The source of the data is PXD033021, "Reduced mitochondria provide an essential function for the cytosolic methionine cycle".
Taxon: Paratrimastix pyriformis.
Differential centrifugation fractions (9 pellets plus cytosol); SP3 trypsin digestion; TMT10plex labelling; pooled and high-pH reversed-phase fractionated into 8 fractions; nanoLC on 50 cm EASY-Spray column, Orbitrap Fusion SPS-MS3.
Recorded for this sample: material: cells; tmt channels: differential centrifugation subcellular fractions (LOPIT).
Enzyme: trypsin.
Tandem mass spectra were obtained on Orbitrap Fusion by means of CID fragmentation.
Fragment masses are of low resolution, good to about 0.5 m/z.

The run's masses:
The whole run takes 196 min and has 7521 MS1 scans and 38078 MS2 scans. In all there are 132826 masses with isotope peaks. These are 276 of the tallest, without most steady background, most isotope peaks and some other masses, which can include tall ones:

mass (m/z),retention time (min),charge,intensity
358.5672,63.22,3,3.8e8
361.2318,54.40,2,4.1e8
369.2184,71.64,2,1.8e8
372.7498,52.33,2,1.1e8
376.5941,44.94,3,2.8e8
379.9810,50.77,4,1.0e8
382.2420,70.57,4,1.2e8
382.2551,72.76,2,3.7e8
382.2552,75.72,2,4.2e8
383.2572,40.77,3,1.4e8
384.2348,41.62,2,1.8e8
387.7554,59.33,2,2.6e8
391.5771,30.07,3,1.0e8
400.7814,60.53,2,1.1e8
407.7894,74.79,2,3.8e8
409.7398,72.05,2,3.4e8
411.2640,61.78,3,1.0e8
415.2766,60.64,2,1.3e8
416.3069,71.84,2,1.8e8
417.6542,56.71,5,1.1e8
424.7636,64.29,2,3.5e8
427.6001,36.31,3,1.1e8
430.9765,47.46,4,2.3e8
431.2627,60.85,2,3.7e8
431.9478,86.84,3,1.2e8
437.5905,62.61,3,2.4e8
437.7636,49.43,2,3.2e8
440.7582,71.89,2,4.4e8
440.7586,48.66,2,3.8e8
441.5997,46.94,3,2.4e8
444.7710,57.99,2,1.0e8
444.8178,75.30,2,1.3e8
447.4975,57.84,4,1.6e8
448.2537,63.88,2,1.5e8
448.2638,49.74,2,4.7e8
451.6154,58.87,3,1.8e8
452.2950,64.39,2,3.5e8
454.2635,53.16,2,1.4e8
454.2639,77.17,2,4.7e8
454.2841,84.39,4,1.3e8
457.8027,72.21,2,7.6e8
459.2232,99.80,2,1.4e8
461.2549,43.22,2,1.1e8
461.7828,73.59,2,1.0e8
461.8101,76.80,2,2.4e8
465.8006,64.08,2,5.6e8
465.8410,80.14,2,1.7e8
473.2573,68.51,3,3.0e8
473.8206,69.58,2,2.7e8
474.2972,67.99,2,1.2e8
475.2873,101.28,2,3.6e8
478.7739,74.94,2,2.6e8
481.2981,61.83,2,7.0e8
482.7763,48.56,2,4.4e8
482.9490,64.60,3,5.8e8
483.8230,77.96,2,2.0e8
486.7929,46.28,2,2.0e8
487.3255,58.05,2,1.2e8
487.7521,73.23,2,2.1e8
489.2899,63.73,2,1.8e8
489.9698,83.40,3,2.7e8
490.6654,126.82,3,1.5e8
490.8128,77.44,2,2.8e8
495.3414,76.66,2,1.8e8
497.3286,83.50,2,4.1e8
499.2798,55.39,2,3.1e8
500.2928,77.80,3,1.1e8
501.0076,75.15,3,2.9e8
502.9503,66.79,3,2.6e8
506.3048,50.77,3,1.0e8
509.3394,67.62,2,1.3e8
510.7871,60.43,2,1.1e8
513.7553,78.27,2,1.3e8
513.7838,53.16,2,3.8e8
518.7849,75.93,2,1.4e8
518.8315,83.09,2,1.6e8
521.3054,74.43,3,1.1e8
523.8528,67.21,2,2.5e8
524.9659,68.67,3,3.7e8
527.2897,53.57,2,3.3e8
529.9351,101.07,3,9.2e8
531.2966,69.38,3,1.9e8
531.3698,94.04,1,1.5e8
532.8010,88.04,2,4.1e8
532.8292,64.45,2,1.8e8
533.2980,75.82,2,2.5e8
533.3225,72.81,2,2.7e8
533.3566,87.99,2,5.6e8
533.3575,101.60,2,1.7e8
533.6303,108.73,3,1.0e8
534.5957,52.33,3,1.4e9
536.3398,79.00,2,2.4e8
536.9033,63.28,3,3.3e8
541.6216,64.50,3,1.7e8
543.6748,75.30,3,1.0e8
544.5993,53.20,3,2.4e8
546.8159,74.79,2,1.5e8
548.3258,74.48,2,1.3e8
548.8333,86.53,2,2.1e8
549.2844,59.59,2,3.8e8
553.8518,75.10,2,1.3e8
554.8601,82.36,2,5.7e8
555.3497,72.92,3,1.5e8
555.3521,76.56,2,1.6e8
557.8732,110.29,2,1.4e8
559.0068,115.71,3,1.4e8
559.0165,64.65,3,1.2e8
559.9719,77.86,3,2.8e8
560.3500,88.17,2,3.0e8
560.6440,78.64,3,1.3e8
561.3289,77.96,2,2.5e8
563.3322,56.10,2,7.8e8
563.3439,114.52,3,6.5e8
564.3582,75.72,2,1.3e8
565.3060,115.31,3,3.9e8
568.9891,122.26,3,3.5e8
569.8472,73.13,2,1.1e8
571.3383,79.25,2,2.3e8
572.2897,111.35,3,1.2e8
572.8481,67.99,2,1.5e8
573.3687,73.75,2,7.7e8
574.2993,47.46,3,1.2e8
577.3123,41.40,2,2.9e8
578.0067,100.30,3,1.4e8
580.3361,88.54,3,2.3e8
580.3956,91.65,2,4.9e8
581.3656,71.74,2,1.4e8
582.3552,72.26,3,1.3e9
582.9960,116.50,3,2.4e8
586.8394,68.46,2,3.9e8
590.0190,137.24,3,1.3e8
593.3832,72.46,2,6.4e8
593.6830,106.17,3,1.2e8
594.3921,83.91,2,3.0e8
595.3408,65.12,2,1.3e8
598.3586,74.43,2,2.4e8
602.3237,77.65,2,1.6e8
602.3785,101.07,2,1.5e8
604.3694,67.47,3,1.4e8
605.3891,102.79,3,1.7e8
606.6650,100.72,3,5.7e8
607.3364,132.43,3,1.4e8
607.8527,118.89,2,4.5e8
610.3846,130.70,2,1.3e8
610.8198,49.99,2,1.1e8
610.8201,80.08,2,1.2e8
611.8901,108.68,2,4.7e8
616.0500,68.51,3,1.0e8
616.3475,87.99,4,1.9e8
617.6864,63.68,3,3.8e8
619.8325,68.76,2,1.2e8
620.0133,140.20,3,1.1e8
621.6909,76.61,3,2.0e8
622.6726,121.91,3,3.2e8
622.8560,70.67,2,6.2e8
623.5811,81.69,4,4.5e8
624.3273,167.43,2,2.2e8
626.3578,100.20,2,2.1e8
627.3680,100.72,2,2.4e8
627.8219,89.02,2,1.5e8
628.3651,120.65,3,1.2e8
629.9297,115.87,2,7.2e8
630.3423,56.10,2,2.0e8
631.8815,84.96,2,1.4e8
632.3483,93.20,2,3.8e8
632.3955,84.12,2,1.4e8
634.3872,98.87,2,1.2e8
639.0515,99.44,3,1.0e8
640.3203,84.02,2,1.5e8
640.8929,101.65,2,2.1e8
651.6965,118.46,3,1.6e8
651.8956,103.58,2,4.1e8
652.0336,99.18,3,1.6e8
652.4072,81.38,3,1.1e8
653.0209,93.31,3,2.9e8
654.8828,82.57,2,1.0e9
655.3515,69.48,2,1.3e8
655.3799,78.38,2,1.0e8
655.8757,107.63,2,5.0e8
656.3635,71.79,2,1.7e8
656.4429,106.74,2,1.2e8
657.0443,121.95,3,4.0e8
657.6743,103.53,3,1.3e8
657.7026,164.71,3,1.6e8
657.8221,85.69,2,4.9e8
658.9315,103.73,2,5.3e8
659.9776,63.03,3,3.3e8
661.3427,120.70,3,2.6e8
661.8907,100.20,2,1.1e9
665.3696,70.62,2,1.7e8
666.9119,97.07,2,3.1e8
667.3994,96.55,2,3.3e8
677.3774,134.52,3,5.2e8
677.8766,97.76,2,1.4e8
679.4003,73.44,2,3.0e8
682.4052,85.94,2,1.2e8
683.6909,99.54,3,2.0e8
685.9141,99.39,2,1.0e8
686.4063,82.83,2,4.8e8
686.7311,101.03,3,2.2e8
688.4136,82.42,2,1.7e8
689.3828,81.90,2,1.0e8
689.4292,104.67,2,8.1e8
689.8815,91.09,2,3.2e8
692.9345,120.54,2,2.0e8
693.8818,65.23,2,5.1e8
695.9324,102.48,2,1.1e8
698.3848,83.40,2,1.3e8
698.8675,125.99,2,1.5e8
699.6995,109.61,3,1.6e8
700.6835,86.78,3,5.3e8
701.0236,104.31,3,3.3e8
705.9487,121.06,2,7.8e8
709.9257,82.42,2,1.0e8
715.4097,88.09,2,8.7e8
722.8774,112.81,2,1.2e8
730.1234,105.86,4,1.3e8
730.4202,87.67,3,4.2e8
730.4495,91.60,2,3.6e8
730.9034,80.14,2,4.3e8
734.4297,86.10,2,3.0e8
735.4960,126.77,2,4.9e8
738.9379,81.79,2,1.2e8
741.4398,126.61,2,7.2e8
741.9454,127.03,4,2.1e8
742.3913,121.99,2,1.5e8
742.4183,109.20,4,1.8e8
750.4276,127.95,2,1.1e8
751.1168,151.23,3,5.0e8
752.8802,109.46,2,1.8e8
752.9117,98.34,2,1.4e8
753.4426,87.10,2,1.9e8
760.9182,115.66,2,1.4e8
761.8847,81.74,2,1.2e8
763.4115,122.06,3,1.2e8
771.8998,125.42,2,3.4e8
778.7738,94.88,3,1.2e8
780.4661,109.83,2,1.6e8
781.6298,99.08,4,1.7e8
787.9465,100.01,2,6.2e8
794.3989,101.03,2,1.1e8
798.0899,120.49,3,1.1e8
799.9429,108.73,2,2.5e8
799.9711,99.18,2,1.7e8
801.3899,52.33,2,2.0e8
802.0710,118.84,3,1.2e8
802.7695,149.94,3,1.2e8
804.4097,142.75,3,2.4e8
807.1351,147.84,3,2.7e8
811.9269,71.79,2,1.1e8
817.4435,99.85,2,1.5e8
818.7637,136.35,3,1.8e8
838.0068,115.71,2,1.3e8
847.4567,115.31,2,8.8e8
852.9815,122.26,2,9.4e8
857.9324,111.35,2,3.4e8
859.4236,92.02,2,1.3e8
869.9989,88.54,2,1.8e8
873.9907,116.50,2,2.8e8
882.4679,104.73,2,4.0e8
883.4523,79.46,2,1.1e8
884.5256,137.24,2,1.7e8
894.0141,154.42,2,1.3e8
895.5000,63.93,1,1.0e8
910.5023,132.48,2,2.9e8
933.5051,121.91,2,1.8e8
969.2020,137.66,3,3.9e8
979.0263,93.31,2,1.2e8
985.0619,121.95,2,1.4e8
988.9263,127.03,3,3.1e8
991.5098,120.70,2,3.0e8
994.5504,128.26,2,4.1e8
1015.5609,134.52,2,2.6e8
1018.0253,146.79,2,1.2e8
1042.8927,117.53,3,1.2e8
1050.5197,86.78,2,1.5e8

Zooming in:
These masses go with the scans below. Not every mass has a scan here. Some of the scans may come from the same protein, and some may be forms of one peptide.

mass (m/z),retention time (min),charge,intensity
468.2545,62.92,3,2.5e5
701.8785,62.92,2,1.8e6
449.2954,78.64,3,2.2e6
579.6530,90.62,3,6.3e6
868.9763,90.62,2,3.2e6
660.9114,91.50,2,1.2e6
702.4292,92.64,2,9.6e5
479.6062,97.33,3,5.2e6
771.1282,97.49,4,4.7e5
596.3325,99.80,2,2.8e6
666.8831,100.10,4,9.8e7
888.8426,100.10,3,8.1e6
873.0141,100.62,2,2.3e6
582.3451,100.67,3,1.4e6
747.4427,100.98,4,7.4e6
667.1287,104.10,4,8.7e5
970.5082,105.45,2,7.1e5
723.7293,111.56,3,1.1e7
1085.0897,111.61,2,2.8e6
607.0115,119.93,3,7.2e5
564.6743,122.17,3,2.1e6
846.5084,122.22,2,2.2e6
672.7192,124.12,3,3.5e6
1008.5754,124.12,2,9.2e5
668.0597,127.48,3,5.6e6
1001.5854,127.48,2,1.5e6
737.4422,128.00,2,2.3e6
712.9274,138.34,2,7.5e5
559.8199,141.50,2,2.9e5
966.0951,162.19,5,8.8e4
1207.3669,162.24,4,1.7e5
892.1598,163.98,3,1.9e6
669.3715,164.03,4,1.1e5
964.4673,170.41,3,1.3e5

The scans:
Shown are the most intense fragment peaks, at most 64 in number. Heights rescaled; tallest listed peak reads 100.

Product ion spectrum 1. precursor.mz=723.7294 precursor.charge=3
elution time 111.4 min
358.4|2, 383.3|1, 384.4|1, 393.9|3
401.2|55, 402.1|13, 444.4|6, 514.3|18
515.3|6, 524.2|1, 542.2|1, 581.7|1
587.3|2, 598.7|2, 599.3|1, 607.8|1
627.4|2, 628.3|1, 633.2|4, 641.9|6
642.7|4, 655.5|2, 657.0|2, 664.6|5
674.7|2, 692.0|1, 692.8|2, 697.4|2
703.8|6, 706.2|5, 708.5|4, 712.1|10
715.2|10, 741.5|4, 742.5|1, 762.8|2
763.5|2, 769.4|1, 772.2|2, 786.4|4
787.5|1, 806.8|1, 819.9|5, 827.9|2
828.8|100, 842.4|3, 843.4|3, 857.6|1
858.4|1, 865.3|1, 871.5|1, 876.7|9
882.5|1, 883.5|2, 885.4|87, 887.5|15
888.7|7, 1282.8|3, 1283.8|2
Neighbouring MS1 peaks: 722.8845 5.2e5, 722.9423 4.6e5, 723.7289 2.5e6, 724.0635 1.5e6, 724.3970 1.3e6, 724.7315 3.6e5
What each peak is: 828.8 [b13^2+]; 885.4 [b14^2+]; 401.2 [y3]; 514.3 [y4]; 887.5 [b6]; 402.1 [y3 isotope]; 715.2 [b11^2+ or b4]; 641.9 [y11^2+]; 515.3 [y4 isotope]; 664.6 [b10^2+]; 786.4 [b5]; 741.5 [y6]; 842.4 [y7]; 1282.8 [y11]; 627.4 [y5]; 1283.8 [y11 isotope]; 742.5 [y6 isotope]; 787.5 [b5 isotope]; 628.3 [y5 isotope]
Likeliest peptide: (+229.16)-TQQQATPTELTNLLPER - 99%
From: MIP plasma membrane transporter (PAPYR_2035, A0ABQ8UVS4)

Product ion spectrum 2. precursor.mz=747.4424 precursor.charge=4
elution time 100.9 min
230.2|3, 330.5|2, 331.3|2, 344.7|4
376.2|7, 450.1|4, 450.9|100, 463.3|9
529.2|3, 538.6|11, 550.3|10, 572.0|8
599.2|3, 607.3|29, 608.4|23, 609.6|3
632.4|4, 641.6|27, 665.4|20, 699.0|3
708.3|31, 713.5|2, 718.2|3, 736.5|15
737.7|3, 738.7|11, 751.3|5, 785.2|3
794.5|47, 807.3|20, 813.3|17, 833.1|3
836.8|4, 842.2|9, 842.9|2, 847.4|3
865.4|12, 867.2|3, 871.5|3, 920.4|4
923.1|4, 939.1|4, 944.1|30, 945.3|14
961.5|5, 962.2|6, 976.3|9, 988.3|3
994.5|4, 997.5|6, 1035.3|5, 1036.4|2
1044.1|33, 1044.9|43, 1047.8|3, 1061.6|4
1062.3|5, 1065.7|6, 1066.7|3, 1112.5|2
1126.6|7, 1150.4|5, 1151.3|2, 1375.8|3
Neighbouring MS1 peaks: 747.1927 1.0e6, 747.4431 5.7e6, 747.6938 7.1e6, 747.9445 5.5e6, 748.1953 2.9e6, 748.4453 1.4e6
What each peak is: 450.9 [b4^2+]; 794.5 [b15^3+]; 1044.1 [y15^2+]; 708.3 [b13^3+]; 607.3 [y4]; 641.6 [b11^3+]; 665.4 [b12^3+]; 807.3 [b8^2+ or b16-18^3+]; 813.3 [b16^3+]; 736.5 [y5]; 865.4 [y6]; 550.3 [y3]; 463.3 [y2]; 976.3 [y7-18]; 842.2 [b17^3+]; 376.2 [y1]; 961.5 [b11^2+]; 923.1 [y13^2+]; 344.7 [b2^2+]; 1061.6 [b13^2+]; 994.5 [y7]; 737.7 [y5 isotope]; 847.4 [y6-18]; 331.3 [b1]
Likeliest peptide: (+229.16)-TK(+229.16)PDIELK(+229.16)PLVAEEEGSSK(+229.16) - 99%
From: Auxin efflux carrier (PAPYR_2925, A0ABQ8USJ6)

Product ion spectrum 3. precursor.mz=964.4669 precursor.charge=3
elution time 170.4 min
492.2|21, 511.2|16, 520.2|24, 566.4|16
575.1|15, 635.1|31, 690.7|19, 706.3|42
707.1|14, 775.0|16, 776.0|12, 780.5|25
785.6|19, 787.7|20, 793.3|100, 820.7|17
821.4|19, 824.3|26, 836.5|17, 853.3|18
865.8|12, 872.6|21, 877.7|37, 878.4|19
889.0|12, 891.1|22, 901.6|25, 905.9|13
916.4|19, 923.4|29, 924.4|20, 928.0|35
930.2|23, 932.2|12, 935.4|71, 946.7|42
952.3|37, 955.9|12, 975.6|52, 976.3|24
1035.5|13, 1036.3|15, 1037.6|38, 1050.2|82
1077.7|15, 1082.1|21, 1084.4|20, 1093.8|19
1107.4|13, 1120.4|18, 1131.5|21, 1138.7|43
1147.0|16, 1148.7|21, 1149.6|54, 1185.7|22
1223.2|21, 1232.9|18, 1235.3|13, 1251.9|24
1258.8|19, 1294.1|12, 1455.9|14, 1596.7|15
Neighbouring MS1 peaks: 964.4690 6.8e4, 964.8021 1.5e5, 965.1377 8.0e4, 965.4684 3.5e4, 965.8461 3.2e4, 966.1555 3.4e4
What each peak is: 793.3 [y7]; 1050.2 [b17^2+]; 935.4 [b6]; 1149.6 [b8]; 975.6 [b16-18^2+]; 1138.7 [y10]; 706.3 [y6]; 1037.6 [y9]; 877.7 [b14^2+]; 928.0 [b15^2+]; 635.1 [y5]; 520.2 [y4]; 1131.5 [b8-18]; 1093.8 [b18^2+]; 821.4 [b13^2+]; 836.5 [b5]; 707.1 [y6 isotope]; 1455.9 [y13]
Likeliest peptide: (+229.16)-NDYTLVTIGDDGFLTLMSADN(+0.98)ETR - 90%
From: Eukaryotic translation initiation factor 5A (PAPYR_5314, A0ABQ8UHU4)

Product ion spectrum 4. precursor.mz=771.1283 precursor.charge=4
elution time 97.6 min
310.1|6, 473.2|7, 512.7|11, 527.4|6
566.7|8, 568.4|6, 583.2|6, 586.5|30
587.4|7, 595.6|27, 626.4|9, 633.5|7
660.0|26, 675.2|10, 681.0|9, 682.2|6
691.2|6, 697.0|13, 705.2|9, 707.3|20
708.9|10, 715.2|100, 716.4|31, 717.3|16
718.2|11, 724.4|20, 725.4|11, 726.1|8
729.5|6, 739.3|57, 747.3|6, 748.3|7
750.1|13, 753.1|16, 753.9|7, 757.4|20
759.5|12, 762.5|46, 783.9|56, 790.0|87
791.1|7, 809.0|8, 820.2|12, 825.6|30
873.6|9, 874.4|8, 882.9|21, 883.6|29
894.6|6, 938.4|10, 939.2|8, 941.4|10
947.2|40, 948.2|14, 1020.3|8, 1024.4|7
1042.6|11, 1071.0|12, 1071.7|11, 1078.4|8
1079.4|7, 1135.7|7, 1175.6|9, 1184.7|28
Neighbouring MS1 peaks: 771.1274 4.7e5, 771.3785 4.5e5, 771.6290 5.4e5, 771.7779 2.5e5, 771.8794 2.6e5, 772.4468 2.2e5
What each peak is: 715.2 [b4]; 790.0 [y20^3+]; 947.2 [y16^2+ or b14^2+]; 716.4 [b4 isotope]; 586.5 [b3]; 825.6 [y14^2+]; 595.6 [y10^2+ or b8^2+]; 660.0 [y11^2+]; 882.9 [y15^2+ or b13^2+]; 724.4 [y12^2+]; 1071.0 [y18^2+]; 1042.6 [b7]; 941.4 [b6]; 681.0 [y17^3+]; 873.6 [b13-18^2+]; 1020.3 [y17^2+]; 809.0 [b12-18^2+]; 566.7 [y9^2+]; 587.4 [b3 isotope]; 1024.4 [b7-18]; 473.2 [b2]; 1135.7 [y19^2+]; 568.4 [b3-18]
Likeliest peptide: (+229.16)-NELEPETFQDTTEEGNPWGIRPHR - 99%
From: Molybdenum cofactor sulfurase (PAPYR_3385, A0ABQ8US68)

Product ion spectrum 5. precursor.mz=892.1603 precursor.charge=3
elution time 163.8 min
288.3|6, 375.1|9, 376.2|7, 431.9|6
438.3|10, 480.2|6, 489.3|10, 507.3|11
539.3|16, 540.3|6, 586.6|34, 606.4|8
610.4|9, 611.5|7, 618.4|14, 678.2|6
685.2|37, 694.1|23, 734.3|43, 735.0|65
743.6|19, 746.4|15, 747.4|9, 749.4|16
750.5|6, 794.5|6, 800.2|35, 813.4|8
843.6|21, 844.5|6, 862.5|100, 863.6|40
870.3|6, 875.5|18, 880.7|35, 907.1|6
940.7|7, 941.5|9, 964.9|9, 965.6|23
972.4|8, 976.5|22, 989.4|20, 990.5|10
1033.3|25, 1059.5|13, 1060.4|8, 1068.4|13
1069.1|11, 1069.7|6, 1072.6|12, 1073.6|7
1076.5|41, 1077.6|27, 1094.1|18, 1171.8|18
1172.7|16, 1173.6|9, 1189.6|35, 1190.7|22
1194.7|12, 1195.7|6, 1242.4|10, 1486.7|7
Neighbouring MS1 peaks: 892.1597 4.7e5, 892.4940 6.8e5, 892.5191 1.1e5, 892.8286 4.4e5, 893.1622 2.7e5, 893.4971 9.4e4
What each peak is: 862.5 [b6]; 1076.5 [y9]; 863.6 [b6 isotope]; 685.2 [b11-18^2+]; 1189.6 [y10]; 800.2 [b13^2+]; 586.6 [b9^2+]; 1077.6 [y9 isotope]; 694.1 [b11^2+]; 1190.7 [y10 isotope]; 843.6 [b14^2+]; 989.4 [y8]; 743.6 [b12^2+ or y13-18^2+]; 1094.1 [b18^2+]; 1171.8 [b9]; 875.5 [y7]; 749.4 [b5]; 746.4 [y6]; 618.4 [y5]; 1059.5 [y9-17]; 1072.6 [b8]; 489.3 [y4]; 438.3 [y7^2+]; 990.5 [y8 isotope]; 747.4 [y6 isotope]; 941.5 [b7-18]; 964.9 [b16^2+]; 375.1 [y3]; 1060.4 [y9-17 isotope]; 972.4 [y8-17]; 1486.7 [y13-17]; 1073.6 [b8 isotope]; 750.5 [b5 isotope]; 431.9 [b6^2+]; 907.1 [y16^2+]; 288.3 [y2]
Likeliest peptide: (+229.16)-TLAYAIPLVQSVLSNEQENSLR - 99%
From: RNA helicase (PAPYR_24, A0ABQ8UVD2)

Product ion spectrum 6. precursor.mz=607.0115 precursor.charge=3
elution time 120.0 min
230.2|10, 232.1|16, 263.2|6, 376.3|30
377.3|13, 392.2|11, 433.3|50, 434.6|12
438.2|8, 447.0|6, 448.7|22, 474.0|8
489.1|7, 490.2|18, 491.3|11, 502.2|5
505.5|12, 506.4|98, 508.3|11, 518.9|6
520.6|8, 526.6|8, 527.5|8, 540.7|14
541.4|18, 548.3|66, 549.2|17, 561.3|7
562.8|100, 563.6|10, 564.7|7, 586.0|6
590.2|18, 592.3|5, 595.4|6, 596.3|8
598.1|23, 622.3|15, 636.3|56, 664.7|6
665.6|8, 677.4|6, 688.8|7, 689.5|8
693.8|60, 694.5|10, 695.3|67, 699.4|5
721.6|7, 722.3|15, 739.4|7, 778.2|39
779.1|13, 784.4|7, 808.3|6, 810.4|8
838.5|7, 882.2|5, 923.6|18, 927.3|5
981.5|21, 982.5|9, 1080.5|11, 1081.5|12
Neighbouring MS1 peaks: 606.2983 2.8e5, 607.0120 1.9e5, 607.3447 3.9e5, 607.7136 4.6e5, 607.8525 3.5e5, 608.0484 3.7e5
What each peak is: 562.8 [b8^2+]; 506.4 [b7^2+]; 695.3 [y4]; 548.3 [y3]; 693.8 [b10^2+]; 636.3 [b9^2+]; 433.3 [y2]; 376.3 [y1]; 448.7 [b6^2+]; 923.6 [y6]; 549.2 [y3 isotope]; 722.3 [b11^2+]; 392.2 [b5^2+]; 677.4 [y4-18]; 518.9 [y7^2+]
Likeliest peptide: (+229.16)-MHITAIDIFN(+0.98)GK(+229.16) - 99%
From: Eukaryotic translation initiation factor 5A (PAPYR_5314, A0ABQ8UHU4)

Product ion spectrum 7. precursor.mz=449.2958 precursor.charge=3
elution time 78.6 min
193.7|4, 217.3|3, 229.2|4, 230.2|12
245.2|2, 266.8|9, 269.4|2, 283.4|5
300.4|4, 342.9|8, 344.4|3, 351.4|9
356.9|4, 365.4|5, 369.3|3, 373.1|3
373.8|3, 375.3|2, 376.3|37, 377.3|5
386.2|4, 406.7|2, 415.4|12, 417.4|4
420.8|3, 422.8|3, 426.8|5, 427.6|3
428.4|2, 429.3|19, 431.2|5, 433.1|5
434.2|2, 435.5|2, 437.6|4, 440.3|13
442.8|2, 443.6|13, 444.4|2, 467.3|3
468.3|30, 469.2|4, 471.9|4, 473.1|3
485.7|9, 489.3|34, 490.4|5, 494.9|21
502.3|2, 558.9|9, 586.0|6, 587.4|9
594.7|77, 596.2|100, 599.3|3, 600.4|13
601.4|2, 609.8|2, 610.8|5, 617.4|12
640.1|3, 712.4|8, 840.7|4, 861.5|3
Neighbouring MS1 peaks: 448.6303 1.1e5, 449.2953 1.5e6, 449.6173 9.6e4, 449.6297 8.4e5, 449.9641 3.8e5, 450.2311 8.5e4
What each peak is: 376.3 [y1]; 489.3 [y2]; 468.3 [b2-17]; 429.3 [b5^2+]; 600.4 [y3-17]; 443.6 [precursor-18^3+]; 617.4 [y3]; 485.7 [b6^2+]; 712.4 [b4-17]; 377.3 [y1 isotope]; 490.4 [y2 isotope]; 386.2 [b1]; 469.2 [b2-17 isotope]; 861.5 [y5]; 601.4 [y3-17 isotope]
Likeliest peptide: (+229.16)-RVPFQIK(+229.16) - 99%
From: FACT complex subunit (PAPYR_6501, A0ABQ8UM38)

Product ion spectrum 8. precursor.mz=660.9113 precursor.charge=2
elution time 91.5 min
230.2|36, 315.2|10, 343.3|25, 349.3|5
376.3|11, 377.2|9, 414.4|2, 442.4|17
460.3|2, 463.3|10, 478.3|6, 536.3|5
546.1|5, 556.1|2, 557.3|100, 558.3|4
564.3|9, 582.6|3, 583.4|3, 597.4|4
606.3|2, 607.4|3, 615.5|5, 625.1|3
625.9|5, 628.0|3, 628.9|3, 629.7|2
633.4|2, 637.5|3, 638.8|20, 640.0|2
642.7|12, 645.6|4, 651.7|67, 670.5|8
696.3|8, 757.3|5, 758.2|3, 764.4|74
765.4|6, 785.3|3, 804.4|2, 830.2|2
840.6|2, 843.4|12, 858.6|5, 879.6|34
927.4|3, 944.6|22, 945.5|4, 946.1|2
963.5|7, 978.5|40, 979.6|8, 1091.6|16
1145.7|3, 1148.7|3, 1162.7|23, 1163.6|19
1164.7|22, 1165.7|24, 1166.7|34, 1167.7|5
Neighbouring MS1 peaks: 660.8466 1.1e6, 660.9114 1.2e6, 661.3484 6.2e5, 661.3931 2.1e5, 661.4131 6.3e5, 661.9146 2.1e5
What each peak is: 557.3 [b3]; 764.4 [y5]; 651.7 [precursor-18^2+]; 978.5 [y7]; 879.6 [y6]; 343.3 [b1]; 442.4 [b2]; 376.3 [y1]; 315.2 [a1]; 463.3 [y2]; 564.3 [y3]; 979.6 [y7 isotope]; 670.5 [b4]; 765.4 [y5 isotope]; 858.6 [b6]; 558.3 [b3 isotope]; 633.4 [y4-18]; 414.4 [a2]; 840.6 [b6-18]
Likeliest peptide: (+229.16)-IVDISTSK(+229.16) - 99%
From: Eukaryotic translation initiation factor 5A (PAPYR_5314, A0ABQ8UHU4)

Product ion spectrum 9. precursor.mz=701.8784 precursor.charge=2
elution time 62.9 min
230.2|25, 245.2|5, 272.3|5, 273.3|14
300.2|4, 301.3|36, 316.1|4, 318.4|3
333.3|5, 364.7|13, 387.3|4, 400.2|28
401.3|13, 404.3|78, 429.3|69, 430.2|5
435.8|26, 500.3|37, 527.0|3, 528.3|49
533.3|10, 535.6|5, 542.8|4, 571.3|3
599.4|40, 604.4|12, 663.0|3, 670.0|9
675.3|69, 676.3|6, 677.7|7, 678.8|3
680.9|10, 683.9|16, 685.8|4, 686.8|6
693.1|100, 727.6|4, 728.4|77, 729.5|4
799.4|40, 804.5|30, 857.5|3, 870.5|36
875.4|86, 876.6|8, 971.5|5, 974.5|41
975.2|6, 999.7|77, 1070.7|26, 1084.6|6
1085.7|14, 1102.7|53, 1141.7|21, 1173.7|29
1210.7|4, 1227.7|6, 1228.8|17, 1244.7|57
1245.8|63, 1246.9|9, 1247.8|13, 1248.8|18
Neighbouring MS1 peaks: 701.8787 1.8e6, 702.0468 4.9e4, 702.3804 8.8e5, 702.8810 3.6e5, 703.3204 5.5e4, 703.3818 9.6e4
What each peak is: 693.1 [precursor-18^2+]; 875.4 [y9]; 404.3 [y4]; 999.7 [b8]; 728.4 [b5]; 675.3 [y7]; 429.3 [b2]; 1102.7 [y11]; 528.3 [b3]; 974.5 [y10]; 599.4 [b4]; 799.4 [b6]; 500.3 [a3]; 870.5 [b7]; 301.3 [b1]; 804.5 [y8]; 1070.7 [b9]; 1141.7 [b10]; 1228.8 [b11]; 273.3 [a1]; 604.4 [y6]; 533.3 [y5]; 1084.6 [y11-18]; 676.3 [y7 isotope]; 333.3 [y3]; 430.2 [b2 isotope]; 971.5 [a8]; 245.2 [y2-17]; 316.1 [y3-17]; 729.5 [b5 isotope]; 387.3 [y4-17]; 1210.7 [b11-18]; 542.8 [y11-18^2+]; 857.5 [y9-18]
Likeliest peptide: (+229.16)-AQVAEAAEAASR - 99%
From: Multidrug resistance-associated protein 9 (PAPYR_10081, A0ABQ8U9G3)

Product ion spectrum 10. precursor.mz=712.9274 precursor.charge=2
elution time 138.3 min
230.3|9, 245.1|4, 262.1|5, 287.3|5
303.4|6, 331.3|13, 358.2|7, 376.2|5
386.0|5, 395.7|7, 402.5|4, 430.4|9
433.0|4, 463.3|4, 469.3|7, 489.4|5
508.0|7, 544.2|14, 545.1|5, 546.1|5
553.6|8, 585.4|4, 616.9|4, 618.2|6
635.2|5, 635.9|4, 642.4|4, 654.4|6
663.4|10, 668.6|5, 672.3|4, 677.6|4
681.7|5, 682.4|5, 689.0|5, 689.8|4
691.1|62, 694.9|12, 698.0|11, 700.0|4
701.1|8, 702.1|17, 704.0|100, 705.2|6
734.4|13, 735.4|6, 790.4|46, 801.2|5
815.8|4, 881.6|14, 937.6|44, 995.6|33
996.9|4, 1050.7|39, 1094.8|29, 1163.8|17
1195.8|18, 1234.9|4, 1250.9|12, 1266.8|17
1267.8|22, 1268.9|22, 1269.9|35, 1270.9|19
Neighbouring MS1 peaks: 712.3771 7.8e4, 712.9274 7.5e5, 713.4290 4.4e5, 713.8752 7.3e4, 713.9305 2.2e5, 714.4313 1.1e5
What each peak is: 704.0 [precursor-18^2+]; 691.1 [b4]; 790.4 [b5]; 937.6 [b6]; 1050.7 [b7]; 995.6 [y8]; 1094.8 [y9]; 1163.8 [b8]; 544.2 [b3]; 881.6 [y7]; 331.3 [b1]; 734.4 [y6]; 1250.9 [b9]; 663.4 [a4]; 430.4 [b2]; 358.2 [y3-17]; 303.4 [a1]; 735.4 [y6 isotope]; 262.1 [y2]; 545.1 [b3 isotope]; 402.5 [a2]; 245.1 [y2-17]
Likeliest peptide: (+229.16)-TVNFVFLISR - 99%
From: AP complex subunit sigma (PAPYR_9224, A0ABQ9YMP2)

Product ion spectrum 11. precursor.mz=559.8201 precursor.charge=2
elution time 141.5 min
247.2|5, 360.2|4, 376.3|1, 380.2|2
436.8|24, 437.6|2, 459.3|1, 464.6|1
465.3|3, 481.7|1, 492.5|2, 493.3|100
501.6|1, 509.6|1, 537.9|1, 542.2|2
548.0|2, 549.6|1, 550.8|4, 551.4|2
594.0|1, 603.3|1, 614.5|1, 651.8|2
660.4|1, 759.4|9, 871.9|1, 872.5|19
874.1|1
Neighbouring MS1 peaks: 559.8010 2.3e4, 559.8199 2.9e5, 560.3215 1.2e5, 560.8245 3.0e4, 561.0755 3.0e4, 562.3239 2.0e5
What each peak is: 872.5 [b6]; 759.4 [b5]; 247.2 [y2]; 360.2 [y3]; 550.8 [precursor-18^2+]; 660.4 [b4]
Likeliest peptide: (+229.16)-MVEAVLLD - 75%; alternatively something unlisted - 25%
From: Bisphosphoglycerate-independent phosphoglycerate mutase (PAPYR_3313, A0ABQ8UQJ3), if the peptide is right

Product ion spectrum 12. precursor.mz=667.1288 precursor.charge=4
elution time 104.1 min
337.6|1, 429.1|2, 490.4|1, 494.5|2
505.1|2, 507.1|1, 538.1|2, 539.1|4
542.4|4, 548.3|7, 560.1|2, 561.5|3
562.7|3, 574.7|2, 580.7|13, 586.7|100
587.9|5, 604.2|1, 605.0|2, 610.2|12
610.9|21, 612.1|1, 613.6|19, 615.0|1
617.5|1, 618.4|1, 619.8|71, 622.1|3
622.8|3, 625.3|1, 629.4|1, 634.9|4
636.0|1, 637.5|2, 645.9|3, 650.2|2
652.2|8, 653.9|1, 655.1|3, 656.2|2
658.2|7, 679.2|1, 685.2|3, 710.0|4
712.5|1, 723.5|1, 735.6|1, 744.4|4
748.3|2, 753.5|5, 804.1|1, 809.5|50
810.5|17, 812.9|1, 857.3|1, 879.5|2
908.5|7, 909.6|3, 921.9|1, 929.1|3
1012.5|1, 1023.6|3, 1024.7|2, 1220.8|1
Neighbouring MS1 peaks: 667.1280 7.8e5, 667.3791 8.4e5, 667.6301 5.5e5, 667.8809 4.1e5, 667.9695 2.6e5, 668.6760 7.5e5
What each peak is: 586.7 [b11^3+]; 619.8 [b12^3+]; 809.5 [y7]; 610.9 [b6^2+]; 613.6 [y5]; 810.5 [y7 isotope]; 580.7 [y10^2+]; 908.5 [y8]; 753.5 [b9^2+]; 710.0 [b8^2+]; 744.4 [b9-18^2+]; 929.1 [b12^2+]; 1023.6 [y9]; 561.5 [b5^2+]; 909.6 [y8 isotope]; 505.1 [b4^2+]; 1024.7 [y9 isotope]
Likeliest peptide: (+229.16)-K(+229.16)YEELVPTSHN(+0.98)VPVPIVER - 98%
From: Eukaryotic translation initiation factor 5A (PAPYR_5314, A0ABQ8UHU4)

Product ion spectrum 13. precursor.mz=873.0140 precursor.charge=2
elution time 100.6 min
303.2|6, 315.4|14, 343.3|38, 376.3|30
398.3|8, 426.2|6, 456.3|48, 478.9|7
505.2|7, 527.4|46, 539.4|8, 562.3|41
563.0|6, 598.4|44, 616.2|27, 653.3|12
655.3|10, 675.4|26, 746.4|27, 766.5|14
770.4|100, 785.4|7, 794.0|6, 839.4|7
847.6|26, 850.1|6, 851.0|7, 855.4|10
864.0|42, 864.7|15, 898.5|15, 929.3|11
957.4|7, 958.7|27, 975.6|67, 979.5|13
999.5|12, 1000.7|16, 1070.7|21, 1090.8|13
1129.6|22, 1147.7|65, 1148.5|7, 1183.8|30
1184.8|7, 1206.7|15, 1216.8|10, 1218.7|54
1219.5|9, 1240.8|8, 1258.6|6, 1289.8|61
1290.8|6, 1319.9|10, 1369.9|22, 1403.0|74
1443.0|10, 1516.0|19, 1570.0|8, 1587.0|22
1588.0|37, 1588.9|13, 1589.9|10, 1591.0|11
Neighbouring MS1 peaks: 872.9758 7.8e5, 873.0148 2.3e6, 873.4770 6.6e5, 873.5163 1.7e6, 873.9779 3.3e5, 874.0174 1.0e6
What each peak is: 770.4 [b6]; 1403.0 [y12]; 975.6 [y7]; 1147.7 [y9]; 1289.8 [y11]; 1218.7 [y10]; 456.3 [b2]; 527.4 [b3]; 598.4 [b4]; 864.0 [precursor-18^2+]; 562.3 [y3]; 343.3 [b1]; 376.3 [y1]; 1183.8 [b10]; 958.7 [y7-17]; 746.4 [y5]; 675.4 [y4]; 847.6 [y6]; 1129.6 [y9-18]; 1369.9 [b12]; 1070.7 [b9]; 898.5 [b7]; 315.4 [a1]; 1090.8 [y8]; 999.5 [b8]; 655.3 [b5]; 1240.8 [b11]; 1148.5 [y9 isotope]; 505.2 [y2]; 1184.8 [b10 isotope]; 1290.8 [y11 isotope]
Likeliest peptide: (+229.16)-ILAAGDQTALGEK(+229.16) - 99%
From: Multidrug resistance-associated protein 9 (PAPYR_10081, A0ABQ8U9G3)

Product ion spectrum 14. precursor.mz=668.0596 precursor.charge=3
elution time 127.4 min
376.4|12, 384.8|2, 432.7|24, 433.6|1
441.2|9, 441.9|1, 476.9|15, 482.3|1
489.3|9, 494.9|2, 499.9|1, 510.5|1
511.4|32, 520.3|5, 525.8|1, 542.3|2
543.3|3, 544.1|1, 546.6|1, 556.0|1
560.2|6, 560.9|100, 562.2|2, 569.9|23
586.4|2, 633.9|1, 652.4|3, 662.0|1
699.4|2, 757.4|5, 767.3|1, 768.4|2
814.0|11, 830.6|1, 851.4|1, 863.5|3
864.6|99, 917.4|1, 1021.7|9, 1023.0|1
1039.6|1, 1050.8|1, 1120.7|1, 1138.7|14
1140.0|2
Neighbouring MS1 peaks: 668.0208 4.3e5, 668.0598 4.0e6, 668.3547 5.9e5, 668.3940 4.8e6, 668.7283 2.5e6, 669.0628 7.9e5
What each peak is: 560.9 [b9-18^2+]; 864.6 [y5]; 511.4 [b8-18^2+]; 432.7 [y5^2+]; 569.9 [b9^2+]; 476.9 [b7^2+]; 1138.7 [b9]; 376.4 [y1]; 814.0 [b13^2+]; 489.3 [y2]; 441.2 [b6^2+]; 520.3 [b8^2+]; 757.4 [b12^2+]; 863.5 [b6-18]; 652.4 [y3]; 542.3 [b3]; 768.4 [b5]
Likeliest peptide: (+229.16)-AIQPELASVPDYLK(+229.16) - 99%
From: RNA helicase (PAPYR_24, A0ABQ8UVD2)

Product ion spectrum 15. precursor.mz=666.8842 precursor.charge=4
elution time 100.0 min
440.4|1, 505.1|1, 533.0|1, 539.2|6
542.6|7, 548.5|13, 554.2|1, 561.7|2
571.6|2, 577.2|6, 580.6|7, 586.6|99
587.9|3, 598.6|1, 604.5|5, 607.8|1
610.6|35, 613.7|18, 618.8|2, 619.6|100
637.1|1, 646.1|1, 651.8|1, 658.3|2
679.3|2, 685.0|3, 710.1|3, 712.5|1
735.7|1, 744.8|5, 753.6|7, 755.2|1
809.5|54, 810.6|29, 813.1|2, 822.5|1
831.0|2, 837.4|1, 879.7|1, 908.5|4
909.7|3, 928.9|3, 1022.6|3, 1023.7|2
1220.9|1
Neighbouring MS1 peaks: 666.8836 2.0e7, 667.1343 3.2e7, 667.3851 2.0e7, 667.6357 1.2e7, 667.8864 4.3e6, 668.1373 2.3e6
Against scan 12, this peptide measures about 0.98 Da lighter. The peaks in common include scan 12's b8^2+, b9^2+, b11^3+, b12^2+, b12^3+, y7, y8 and y10^2+.
What each peak is: 619.6 [b12^3+]; 586.6 [b11^3+]; 809.5 [y7]; 810.6 [y7 isotope]; 548.5 [b10^3+]; 580.6 [y10^2+]; 753.6 [b9^2+]; 908.5 [y8]; 710.1 [b8^2+]; 1022.6 [y9]; 928.9 [b12^2+]; 561.7 [b5^2+]; 831.0 [b18^3+]; 1023.7 [y9 isotope]
Likeliest peptide: (+229.16)-K(+229.16)YEELVPTSHNVPVPIVER - 99%
From: Eukaryotic translation initiation factor 5A (PAPYR_5314, A0ABQ8UHU4)

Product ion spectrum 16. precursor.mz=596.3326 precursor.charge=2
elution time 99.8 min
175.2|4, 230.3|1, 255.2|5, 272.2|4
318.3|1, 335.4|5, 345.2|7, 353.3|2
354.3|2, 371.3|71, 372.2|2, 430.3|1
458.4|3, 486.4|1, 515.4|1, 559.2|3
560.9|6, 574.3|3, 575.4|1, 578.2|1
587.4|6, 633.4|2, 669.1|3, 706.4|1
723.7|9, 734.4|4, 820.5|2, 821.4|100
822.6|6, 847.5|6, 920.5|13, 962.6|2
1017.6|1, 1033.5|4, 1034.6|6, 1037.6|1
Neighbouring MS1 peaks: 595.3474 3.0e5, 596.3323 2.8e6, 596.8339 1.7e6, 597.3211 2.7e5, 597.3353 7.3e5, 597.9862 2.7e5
What each peak is: 821.4 [b5]; 371.3 [y3]; 920.5 [b6]; 345.2 [b1]; 587.4 [precursor-18^2+]; 847.5 [y7]; 255.2 [y2-17]; 272.2 [y2]; 175.2 [y1]; 734.4 [y6]; 458.4 [b2]; 353.3 [y3-18]; 372.2 [y3 isotope]; 1017.6 [b7]; 430.3 [a2]
Likeliest peptide: (+229.16)-DITFDVPR - 99%
From: Multidrug resistance-associated protein 9 (PAPYR_10081, A0ABQ8U9G3)

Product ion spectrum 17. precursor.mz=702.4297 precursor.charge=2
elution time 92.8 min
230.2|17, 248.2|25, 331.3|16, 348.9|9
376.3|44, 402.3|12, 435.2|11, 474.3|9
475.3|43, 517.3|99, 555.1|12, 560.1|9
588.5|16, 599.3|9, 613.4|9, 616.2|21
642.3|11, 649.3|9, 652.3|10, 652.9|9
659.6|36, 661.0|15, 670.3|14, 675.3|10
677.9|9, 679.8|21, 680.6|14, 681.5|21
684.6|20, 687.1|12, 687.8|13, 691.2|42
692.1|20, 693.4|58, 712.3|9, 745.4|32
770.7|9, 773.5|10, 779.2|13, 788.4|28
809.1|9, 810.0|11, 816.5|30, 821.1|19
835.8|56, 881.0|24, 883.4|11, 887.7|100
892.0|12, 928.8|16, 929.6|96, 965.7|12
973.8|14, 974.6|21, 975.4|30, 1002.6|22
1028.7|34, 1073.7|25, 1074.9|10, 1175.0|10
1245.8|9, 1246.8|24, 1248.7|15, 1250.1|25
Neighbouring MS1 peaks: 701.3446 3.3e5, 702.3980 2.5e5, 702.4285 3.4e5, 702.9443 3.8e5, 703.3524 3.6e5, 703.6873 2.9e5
What each peak is: 887.7 [y6]; 517.3 [b3]; 929.6 [b7]; 693.4 [precursor-18^2+]; 376.3 [y1]; 475.3 [y2]; 659.6 [y4]; 1028.7 [b8]; 745.4 [b5]; 816.5 [b6]; 788.4 [y5 or a6]; 1073.7 [y8]; 1002.6 [y7]; 331.3 [b1]; 588.5 [y3]; 402.3 [b2]; 1074.9 [y8 isotope]
Likeliest peptide: (+229.16)-TADVEAIVK(+229.16) - 99%
From: RNA helicase (PAPYR_24, A0ABQ8UVD2)

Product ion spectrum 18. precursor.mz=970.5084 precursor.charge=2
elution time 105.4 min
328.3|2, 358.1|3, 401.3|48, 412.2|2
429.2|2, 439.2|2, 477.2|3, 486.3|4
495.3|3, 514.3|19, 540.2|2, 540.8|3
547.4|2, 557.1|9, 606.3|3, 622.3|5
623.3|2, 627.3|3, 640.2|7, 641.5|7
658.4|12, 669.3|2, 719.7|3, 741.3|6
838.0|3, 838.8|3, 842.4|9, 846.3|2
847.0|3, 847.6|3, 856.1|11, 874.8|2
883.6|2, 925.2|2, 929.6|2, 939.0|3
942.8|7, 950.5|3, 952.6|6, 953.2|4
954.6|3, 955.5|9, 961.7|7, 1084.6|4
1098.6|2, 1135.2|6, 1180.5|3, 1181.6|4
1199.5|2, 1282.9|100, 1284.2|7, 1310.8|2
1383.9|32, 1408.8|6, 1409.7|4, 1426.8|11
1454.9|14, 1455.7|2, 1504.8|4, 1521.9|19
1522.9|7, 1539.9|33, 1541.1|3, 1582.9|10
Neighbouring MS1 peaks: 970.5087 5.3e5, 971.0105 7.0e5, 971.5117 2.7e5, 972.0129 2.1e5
Against scan 1, the neutral mass is about 229.16 Da lighter. Recurring here: that scan's y3, y4, y5, y6, y7 and y11. Moved by the same mass: scan 1's b5 to 557.1, b6 to 658.4.
What each peak is: 1282.9 [y11]; 401.3 [y3]; 1539.9 [b14]; 1383.9 [y12]; 514.3 [y4]; 1521.9 [b14-18]; 1454.9 [y13]; 658.4 [b6]; 856.1 [y15^2+]; 1426.8 [b13]; 1582.9 [y14]; 955.5 [y8]; 842.4 [y7]; 557.1 [b5]; 640.2 [b6-18]; 961.7 [precursor-18^2+]; 1408.8 [b13-18]; 741.3 [y6]; 1181.6 [b11-18]; 486.3 [b4]; 1084.6 [y9]; 1541.1 [b14 isotope]; 358.1 [b3]; 627.3 [y5]; 1199.5 [b11]; 1098.6 [b10]; 540.2 [b5-17]
Likeliest peptide: TQQQATPTELTNLLPER - 99%
From: MIP plasma membrane transporter (PAPYR_2035, A0ABQ8UVS4)

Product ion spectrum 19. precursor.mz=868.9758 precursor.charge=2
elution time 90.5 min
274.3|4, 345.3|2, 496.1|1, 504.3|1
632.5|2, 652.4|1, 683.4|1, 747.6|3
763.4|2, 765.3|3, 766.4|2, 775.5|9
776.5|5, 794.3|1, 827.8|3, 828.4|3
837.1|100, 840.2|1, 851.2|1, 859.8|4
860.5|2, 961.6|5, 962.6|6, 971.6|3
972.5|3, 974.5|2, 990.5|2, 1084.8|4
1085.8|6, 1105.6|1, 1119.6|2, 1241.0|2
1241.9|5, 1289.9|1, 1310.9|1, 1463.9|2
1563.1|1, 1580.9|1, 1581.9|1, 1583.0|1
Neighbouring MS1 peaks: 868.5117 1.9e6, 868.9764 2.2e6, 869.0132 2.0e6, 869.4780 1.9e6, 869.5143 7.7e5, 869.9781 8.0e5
What each peak is: 747.6 [b5]; 1119.6 [y7]; 763.4 [y4]; 974.5 [b7]; 632.5 [y3]; 504.3 [y2]; 1105.6 [b8]
Likeliest peptide: (+229.16)-AM(+15.99)GIEQVMQQK(+229.16) - 90%
From: Eukaryotic translation initiation factor 5A (PAPYR_5314, A0ABQ8UHU4)

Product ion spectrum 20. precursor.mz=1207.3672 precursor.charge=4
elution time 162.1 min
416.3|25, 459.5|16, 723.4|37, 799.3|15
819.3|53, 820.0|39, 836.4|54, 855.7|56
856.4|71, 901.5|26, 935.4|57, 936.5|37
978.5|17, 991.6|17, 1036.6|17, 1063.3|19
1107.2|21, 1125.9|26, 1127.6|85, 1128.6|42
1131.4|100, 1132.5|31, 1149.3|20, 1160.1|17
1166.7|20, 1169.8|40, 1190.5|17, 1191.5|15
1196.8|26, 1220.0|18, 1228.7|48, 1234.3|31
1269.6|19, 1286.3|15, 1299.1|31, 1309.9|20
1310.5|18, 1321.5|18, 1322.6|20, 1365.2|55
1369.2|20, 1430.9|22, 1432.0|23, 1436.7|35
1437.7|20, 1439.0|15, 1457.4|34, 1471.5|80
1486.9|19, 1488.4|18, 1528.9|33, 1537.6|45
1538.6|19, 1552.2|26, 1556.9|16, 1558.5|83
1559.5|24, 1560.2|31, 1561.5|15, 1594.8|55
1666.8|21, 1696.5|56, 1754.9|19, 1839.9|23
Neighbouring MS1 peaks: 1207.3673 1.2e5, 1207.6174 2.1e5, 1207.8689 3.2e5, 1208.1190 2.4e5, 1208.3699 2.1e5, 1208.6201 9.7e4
What each peak is: 1131.4 [y28^3+]; 1127.6 [y10]; 1558.5 [b26^2+]; 935.4 [b6]; 836.4 [b5]; 819.3 [y19^3+]; 1537.6 [y25^2+]; 1128.6 [y10 isotope]; 723.4 [b4]; 936.5 [b6 isotope]; 1436.7 [b11 or b24^2+]; 1234.3 [b29^3+]; 1299.1 [b22-18^2+]; 901.5 [y8]; 416.3 [y3]; 1839.9 [y31^2+]; 1486.9 [y24^2+]; 1063.3 [y26^3+]; 1321.5 [b10 or y21^2+]; 991.6 [y24^3+]; 1036.6 [b7]
Likeliest peptide: (+229.16)-NDYTLVTIGDDGFLTLMSADNETREDLK(+229.16)LPEGELADQIR - 90%
From: Eukaryotic translation initiation factor 5A (PAPYR_5314, A0ABQ8UHU4)

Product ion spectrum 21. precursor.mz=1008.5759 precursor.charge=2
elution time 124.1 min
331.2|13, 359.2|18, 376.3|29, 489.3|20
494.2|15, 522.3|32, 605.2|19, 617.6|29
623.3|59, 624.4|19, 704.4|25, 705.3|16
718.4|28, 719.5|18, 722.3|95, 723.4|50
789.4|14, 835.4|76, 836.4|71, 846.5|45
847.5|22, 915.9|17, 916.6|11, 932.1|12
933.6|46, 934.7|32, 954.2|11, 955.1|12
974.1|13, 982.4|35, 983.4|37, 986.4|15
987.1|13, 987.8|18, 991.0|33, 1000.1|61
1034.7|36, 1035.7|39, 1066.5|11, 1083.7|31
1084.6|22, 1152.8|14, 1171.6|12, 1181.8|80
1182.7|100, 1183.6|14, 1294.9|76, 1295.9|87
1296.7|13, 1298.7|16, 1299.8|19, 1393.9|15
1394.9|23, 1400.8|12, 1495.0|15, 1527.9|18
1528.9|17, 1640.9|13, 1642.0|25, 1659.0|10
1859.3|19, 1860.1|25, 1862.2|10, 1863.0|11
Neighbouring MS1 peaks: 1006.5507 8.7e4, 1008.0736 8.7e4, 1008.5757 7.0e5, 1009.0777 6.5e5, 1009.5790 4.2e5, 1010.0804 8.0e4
What each peak is: 722.3 [b4]; 1181.8 [y10]; 835.4 [b5]; 1294.9 [y11]; 623.3 [b3]; 723.4 [b4 isotope]; 933.6 [y8]; 846.5 [y7]; 1034.7 [y9]; 982.4 [b6]; 934.7 [y8 isotope]; 522.3 [b2]; 1083.7 [b7]; 376.3 [y1]; 617.6 [y4]; 718.4 [y5]; 704.4 [b4-18]; 1084.6 [b7 isotope]; 847.5 [y7 isotope]; 489.3 [y2]; 605.2 [b3-18]; 624.4 [b3 isotope]; 359.2 [b1]; 1527.9 [b13]; 1528.9 [b13 isotope]; 1298.7 [b10]; 494.2 [a2]; 1495.0 [y13]; 1393.9 [y12]; 789.4 [y6]; 1152.8 [b8-18]; 1640.9 [b14]; 331.2 [a1]; 916.6 [y8-17]
Likeliest peptide: (+229.16)-EYTVIFTSGATGALK(+229.16) - 99%
From: Molybdenum cofactor sulfurase (PAPYR_3385, A0ABQ8US68)

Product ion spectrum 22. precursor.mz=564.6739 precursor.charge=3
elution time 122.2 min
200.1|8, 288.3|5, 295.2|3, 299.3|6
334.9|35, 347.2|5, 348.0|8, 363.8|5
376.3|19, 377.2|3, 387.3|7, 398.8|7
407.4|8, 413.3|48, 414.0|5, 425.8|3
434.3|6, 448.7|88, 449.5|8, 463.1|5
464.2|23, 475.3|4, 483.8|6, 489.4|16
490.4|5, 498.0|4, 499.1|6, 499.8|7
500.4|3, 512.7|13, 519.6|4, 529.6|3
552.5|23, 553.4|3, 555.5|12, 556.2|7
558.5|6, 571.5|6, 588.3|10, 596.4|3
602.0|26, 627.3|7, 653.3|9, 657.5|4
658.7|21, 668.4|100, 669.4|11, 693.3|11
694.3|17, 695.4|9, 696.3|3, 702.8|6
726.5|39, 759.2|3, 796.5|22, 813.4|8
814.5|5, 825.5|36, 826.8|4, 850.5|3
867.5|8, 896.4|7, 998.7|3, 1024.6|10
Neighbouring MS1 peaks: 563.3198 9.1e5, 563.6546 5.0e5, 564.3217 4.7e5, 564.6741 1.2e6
What each peak is: 668.4 [y6]; 448.7 [b6^2+]; 413.3 [b5^2+]; 726.5 [b4]; 825.5 [b5]; 334.9 [y6^2+]; 552.5 [b8-18^2+]; 464.2 [b2]; 796.5 [y7]; 512.7 [b7^2+]; 669.4 [y6 isotope]; 1024.6 [b7]; 588.3 [b9-18^2+ or b9-17^2+]; 653.3 [b10^2+]; 867.5 [y8]; 387.3 [y3]; 398.8 [y7^2+]; 627.3 [b3]; 571.5 [y5]; 483.8 [y9^2+]; 434.3 [y8^2+]; 288.3 [y2]; 500.4 [y4]
Likeliest peptide: (+229.16)-YAYVVAQPALVLR - 99%
From: Auxin efflux carrier (PAPYR_2925, A0ABQ8USJ6)

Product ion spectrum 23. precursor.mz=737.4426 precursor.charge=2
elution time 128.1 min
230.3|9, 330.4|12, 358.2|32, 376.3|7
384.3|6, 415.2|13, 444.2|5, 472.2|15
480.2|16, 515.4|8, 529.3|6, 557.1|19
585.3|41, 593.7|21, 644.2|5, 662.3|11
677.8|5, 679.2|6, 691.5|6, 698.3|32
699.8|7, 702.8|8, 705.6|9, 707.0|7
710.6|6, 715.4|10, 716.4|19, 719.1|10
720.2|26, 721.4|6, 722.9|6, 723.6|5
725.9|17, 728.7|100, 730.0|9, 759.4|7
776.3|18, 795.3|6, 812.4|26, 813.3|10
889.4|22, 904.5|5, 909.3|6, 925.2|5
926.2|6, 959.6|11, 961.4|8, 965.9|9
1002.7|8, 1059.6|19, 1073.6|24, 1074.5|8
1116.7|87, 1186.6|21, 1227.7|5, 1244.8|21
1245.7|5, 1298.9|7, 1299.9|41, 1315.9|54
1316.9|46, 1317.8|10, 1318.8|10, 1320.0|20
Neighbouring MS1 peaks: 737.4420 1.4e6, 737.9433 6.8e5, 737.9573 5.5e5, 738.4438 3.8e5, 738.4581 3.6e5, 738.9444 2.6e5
What each peak is: 728.7 [precursor-18^2+]; 1116.7 [y10]; 1299.9 [b10]; 585.3 [b4]; 358.2 [b1]; 698.3 [b5]; 812.4 [b6]; 1073.6 [b8]; 889.4 [y7]; 1186.6 [b9]; 1059.6 [y9]; 776.3 [y6]; 472.2 [b3]; 415.2 [b2]; 959.6 [b7]; 662.3 [y5]; 813.3 [b6 isotope]; 1002.7 [y8]; 515.4 [y4]; 1074.5 [b8 isotope]; 759.4 [y6-17]; 795.3 [b6-17]; 384.3 [y3-17]; 444.2 [a3]
Likeliest peptide: (+229.16)-QGGILNFNLLR - 99%
From: Molybdenum cofactor sulfurase (PAPYR_3385, A0ABQ8US68)

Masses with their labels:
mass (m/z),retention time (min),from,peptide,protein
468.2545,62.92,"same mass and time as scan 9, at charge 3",(+229.16)-AQVAEAAEAASR,Multidrug resistance-associated protein 9 (A0ABQ8U9G3)
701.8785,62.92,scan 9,(+229.16)-AQVAEAAEAASR,Multidrug resistance-associated protein 9 (A0ABQ8U9G3)
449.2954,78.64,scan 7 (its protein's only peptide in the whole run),(+229.16)-RVPFQIK(+229.16),FACT complex subunit (A0ABQ8UM38) (rests on one peptide)
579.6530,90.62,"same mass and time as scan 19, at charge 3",(+229.16)-AM(+15.99)GIEQVMQQK(+229.16),Eukaryotic translation initiation factor 5A (A0ABQ8UHU4)
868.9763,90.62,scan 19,(+229.16)-AM(+15.99)GIEQVMQQK(+229.16),Eukaryotic translation initiation factor 5A (A0ABQ8UHU4)
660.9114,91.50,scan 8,(+229.16)-IVDISTSK(+229.16),Eukaryotic translation initiation factor 5A (A0ABQ8UHU4)
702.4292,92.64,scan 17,(+229.16)-TADVEAIVK(+229.16),RNA helicase (A0ABQ8UVD2)
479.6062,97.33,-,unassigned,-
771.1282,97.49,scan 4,(+229.16)-NELEPETFQDTTEEGNPWGIRPHR,Molybdenum cofactor sulfurase (A0ABQ8US68)
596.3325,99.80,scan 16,(+229.16)-DITFDVPR,Multidrug resistance-associated protein 9 (A0ABQ8U9G3)
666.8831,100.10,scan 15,(+229.16)-K(+229.16)YEELVPTSHNVPVPIVER,Eukaryotic translation initiation factor 5A (A0ABQ8UHU4)
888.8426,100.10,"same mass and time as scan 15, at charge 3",(+229.16)-K(+229.16)YEELVPTSHNVPVPIVER,Eukaryotic translation initiation factor 5A (A0ABQ8UHU4)
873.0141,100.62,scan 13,(+229.16)-ILAAGDQTALGEK(+229.16),Multidrug resistance-associated protein 9 (A0ABQ8U9G3)
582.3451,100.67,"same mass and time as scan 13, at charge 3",(+229.16)-ILAAGDQTALGEK(+229.16),Multidrug resistance-associated protein 9 (A0ABQ8U9G3)
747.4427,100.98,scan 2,(+229.16)-TK(+229.16)PDIELK(+229.16)PLVAEEEGSSK(+229.16),Auxin efflux carrier (A0ABQ8USJ6)
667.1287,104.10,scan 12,(+229.16)-K(+229.16)YEELVPTSHN(+0.98)VPVPIVER,Eukaryotic translation initiation factor 5A (A0ABQ8UHU4)
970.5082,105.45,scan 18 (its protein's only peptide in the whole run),TQQQATPTELTNLLPER,MIP plasma membrane transporter (A0ABQ8UVS4) (rests on one peptide)
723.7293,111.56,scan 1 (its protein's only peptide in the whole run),(+229.16)-TQQQATPTELTNLLPER,MIP plasma membrane transporter (A0ABQ8UVS4) (rests on one peptide)
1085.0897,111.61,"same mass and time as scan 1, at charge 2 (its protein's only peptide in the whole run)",(+229.16)-TQQQATPTELTNLLPER,MIP plasma membrane transporter (A0ABQ8UVS4) (rests on one peptide)
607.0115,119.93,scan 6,(+229.16)-MHITAIDIFN(+0.98)GK(+229.16),Eukaryotic translation initiation factor 5A (A0ABQ8UHU4)
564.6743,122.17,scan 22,(+229.16)-YAYVVAQPALVLR,Auxin efflux carrier (A0ABQ8USJ6)
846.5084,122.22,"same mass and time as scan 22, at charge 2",(+229.16)-YAYVVAQPALVLR,Auxin efflux carrier (A0ABQ8USJ6)
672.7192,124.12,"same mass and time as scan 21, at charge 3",(+229.16)-EYTVIFTSGATGALK(+229.16),Molybdenum cofactor sulfurase (A0ABQ8US68)
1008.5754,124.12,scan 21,(+229.16)-EYTVIFTSGATGALK(+229.16),Molybdenum cofactor sulfurase (A0ABQ8US68)
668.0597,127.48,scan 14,(+229.16)-AIQPELASVPDYLK(+229.16),RNA helicase (A0ABQ8UVD2)
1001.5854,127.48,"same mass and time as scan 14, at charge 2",(+229.16)-AIQPELASVPDYLK(+229.16),RNA helicase (A0ABQ8UVD2)
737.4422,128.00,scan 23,(+229.16)-QGGILNFNLLR,Molybdenum cofactor sulfurase (A0ABQ8US68)
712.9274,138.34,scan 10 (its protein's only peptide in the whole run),(+229.16)-TVNFVFLISR,AP complex subunit sigma (A0ABQ9YMP2) (rests on one peptide)
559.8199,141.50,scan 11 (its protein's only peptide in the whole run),(+229.16)-MVEAVLLD (uncertain),"Bisphosphoglycerate-independent phosphoglycerate mutase (A0ABQ8UQJ3), if the peptide is right (rests on one peptide)"
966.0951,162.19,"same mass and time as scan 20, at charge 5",(+229.16)-NDYTLVTIGDDGFLTLMSADNETREDLK(+229.16)LPEGELADQIR,Eukaryotic translation initiation factor 5A (A0ABQ8UHU4)
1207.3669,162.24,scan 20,(+229.16)-NDYTLVTIGDDGFLTLMSADNETREDLK(+229.16)LPEGELADQIR,Eukaryotic translation initiation factor 5A (A0ABQ8UHU4)
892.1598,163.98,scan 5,(+229.16)-TLAYAIPLVQSVLSNEQENSLR,RNA helicase (A0ABQ8UVD2)
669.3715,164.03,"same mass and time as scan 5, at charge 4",(+229.16)-TLAYAIPLVQSVLSNEQENSLR,RNA helicase (A0ABQ8UVD2)
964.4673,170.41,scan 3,(+229.16)-NDYTLVTIGDDGFLTLMSADN(+0.98)ETR,Eukaryotic translation initiation factor 5A (A0ABQ8UHU4)

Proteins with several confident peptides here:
- Scans 2 and 22: 2 peptides of Auxin efflux carrier (PAPYR_2925, A0ABQ8USJ6). These scans cover residues 41-53 and 99-117 of its 501 residues.
- Scans 3, 6, 8, 12, 15, 19 and 20: 6 peptides of Eukaryotic translation initiation factor 5A (PAPYR_5314, A0ABQ8UHU4). These scans cover residues 43-50, 59-128 and 148-158 of its 161 residues.
- Scans 4, 21 and 23: 3 peptides of Molybdenum cofactor sulfurase (PAPYR_3385, A0ABQ8US68). These scans cover residues 167-181, 439-449 and 547-570 of its 614 residues.
- Scans 5, 14 and 17: 3 peptides of RNA helicase (PAPYR_24, A0ABQ8UVD2). These scans cover residues 55-76, 277-285 and 762-775 of its 863 residues.
- Scans 9, 13 and 16: 3 peptides of Multidrug resistance-associated protein 9 (PAPYR_10081, A0ABQ8U9G3). These scans cover residues 437-448, 457-464 and 546-558 of its 800 residues.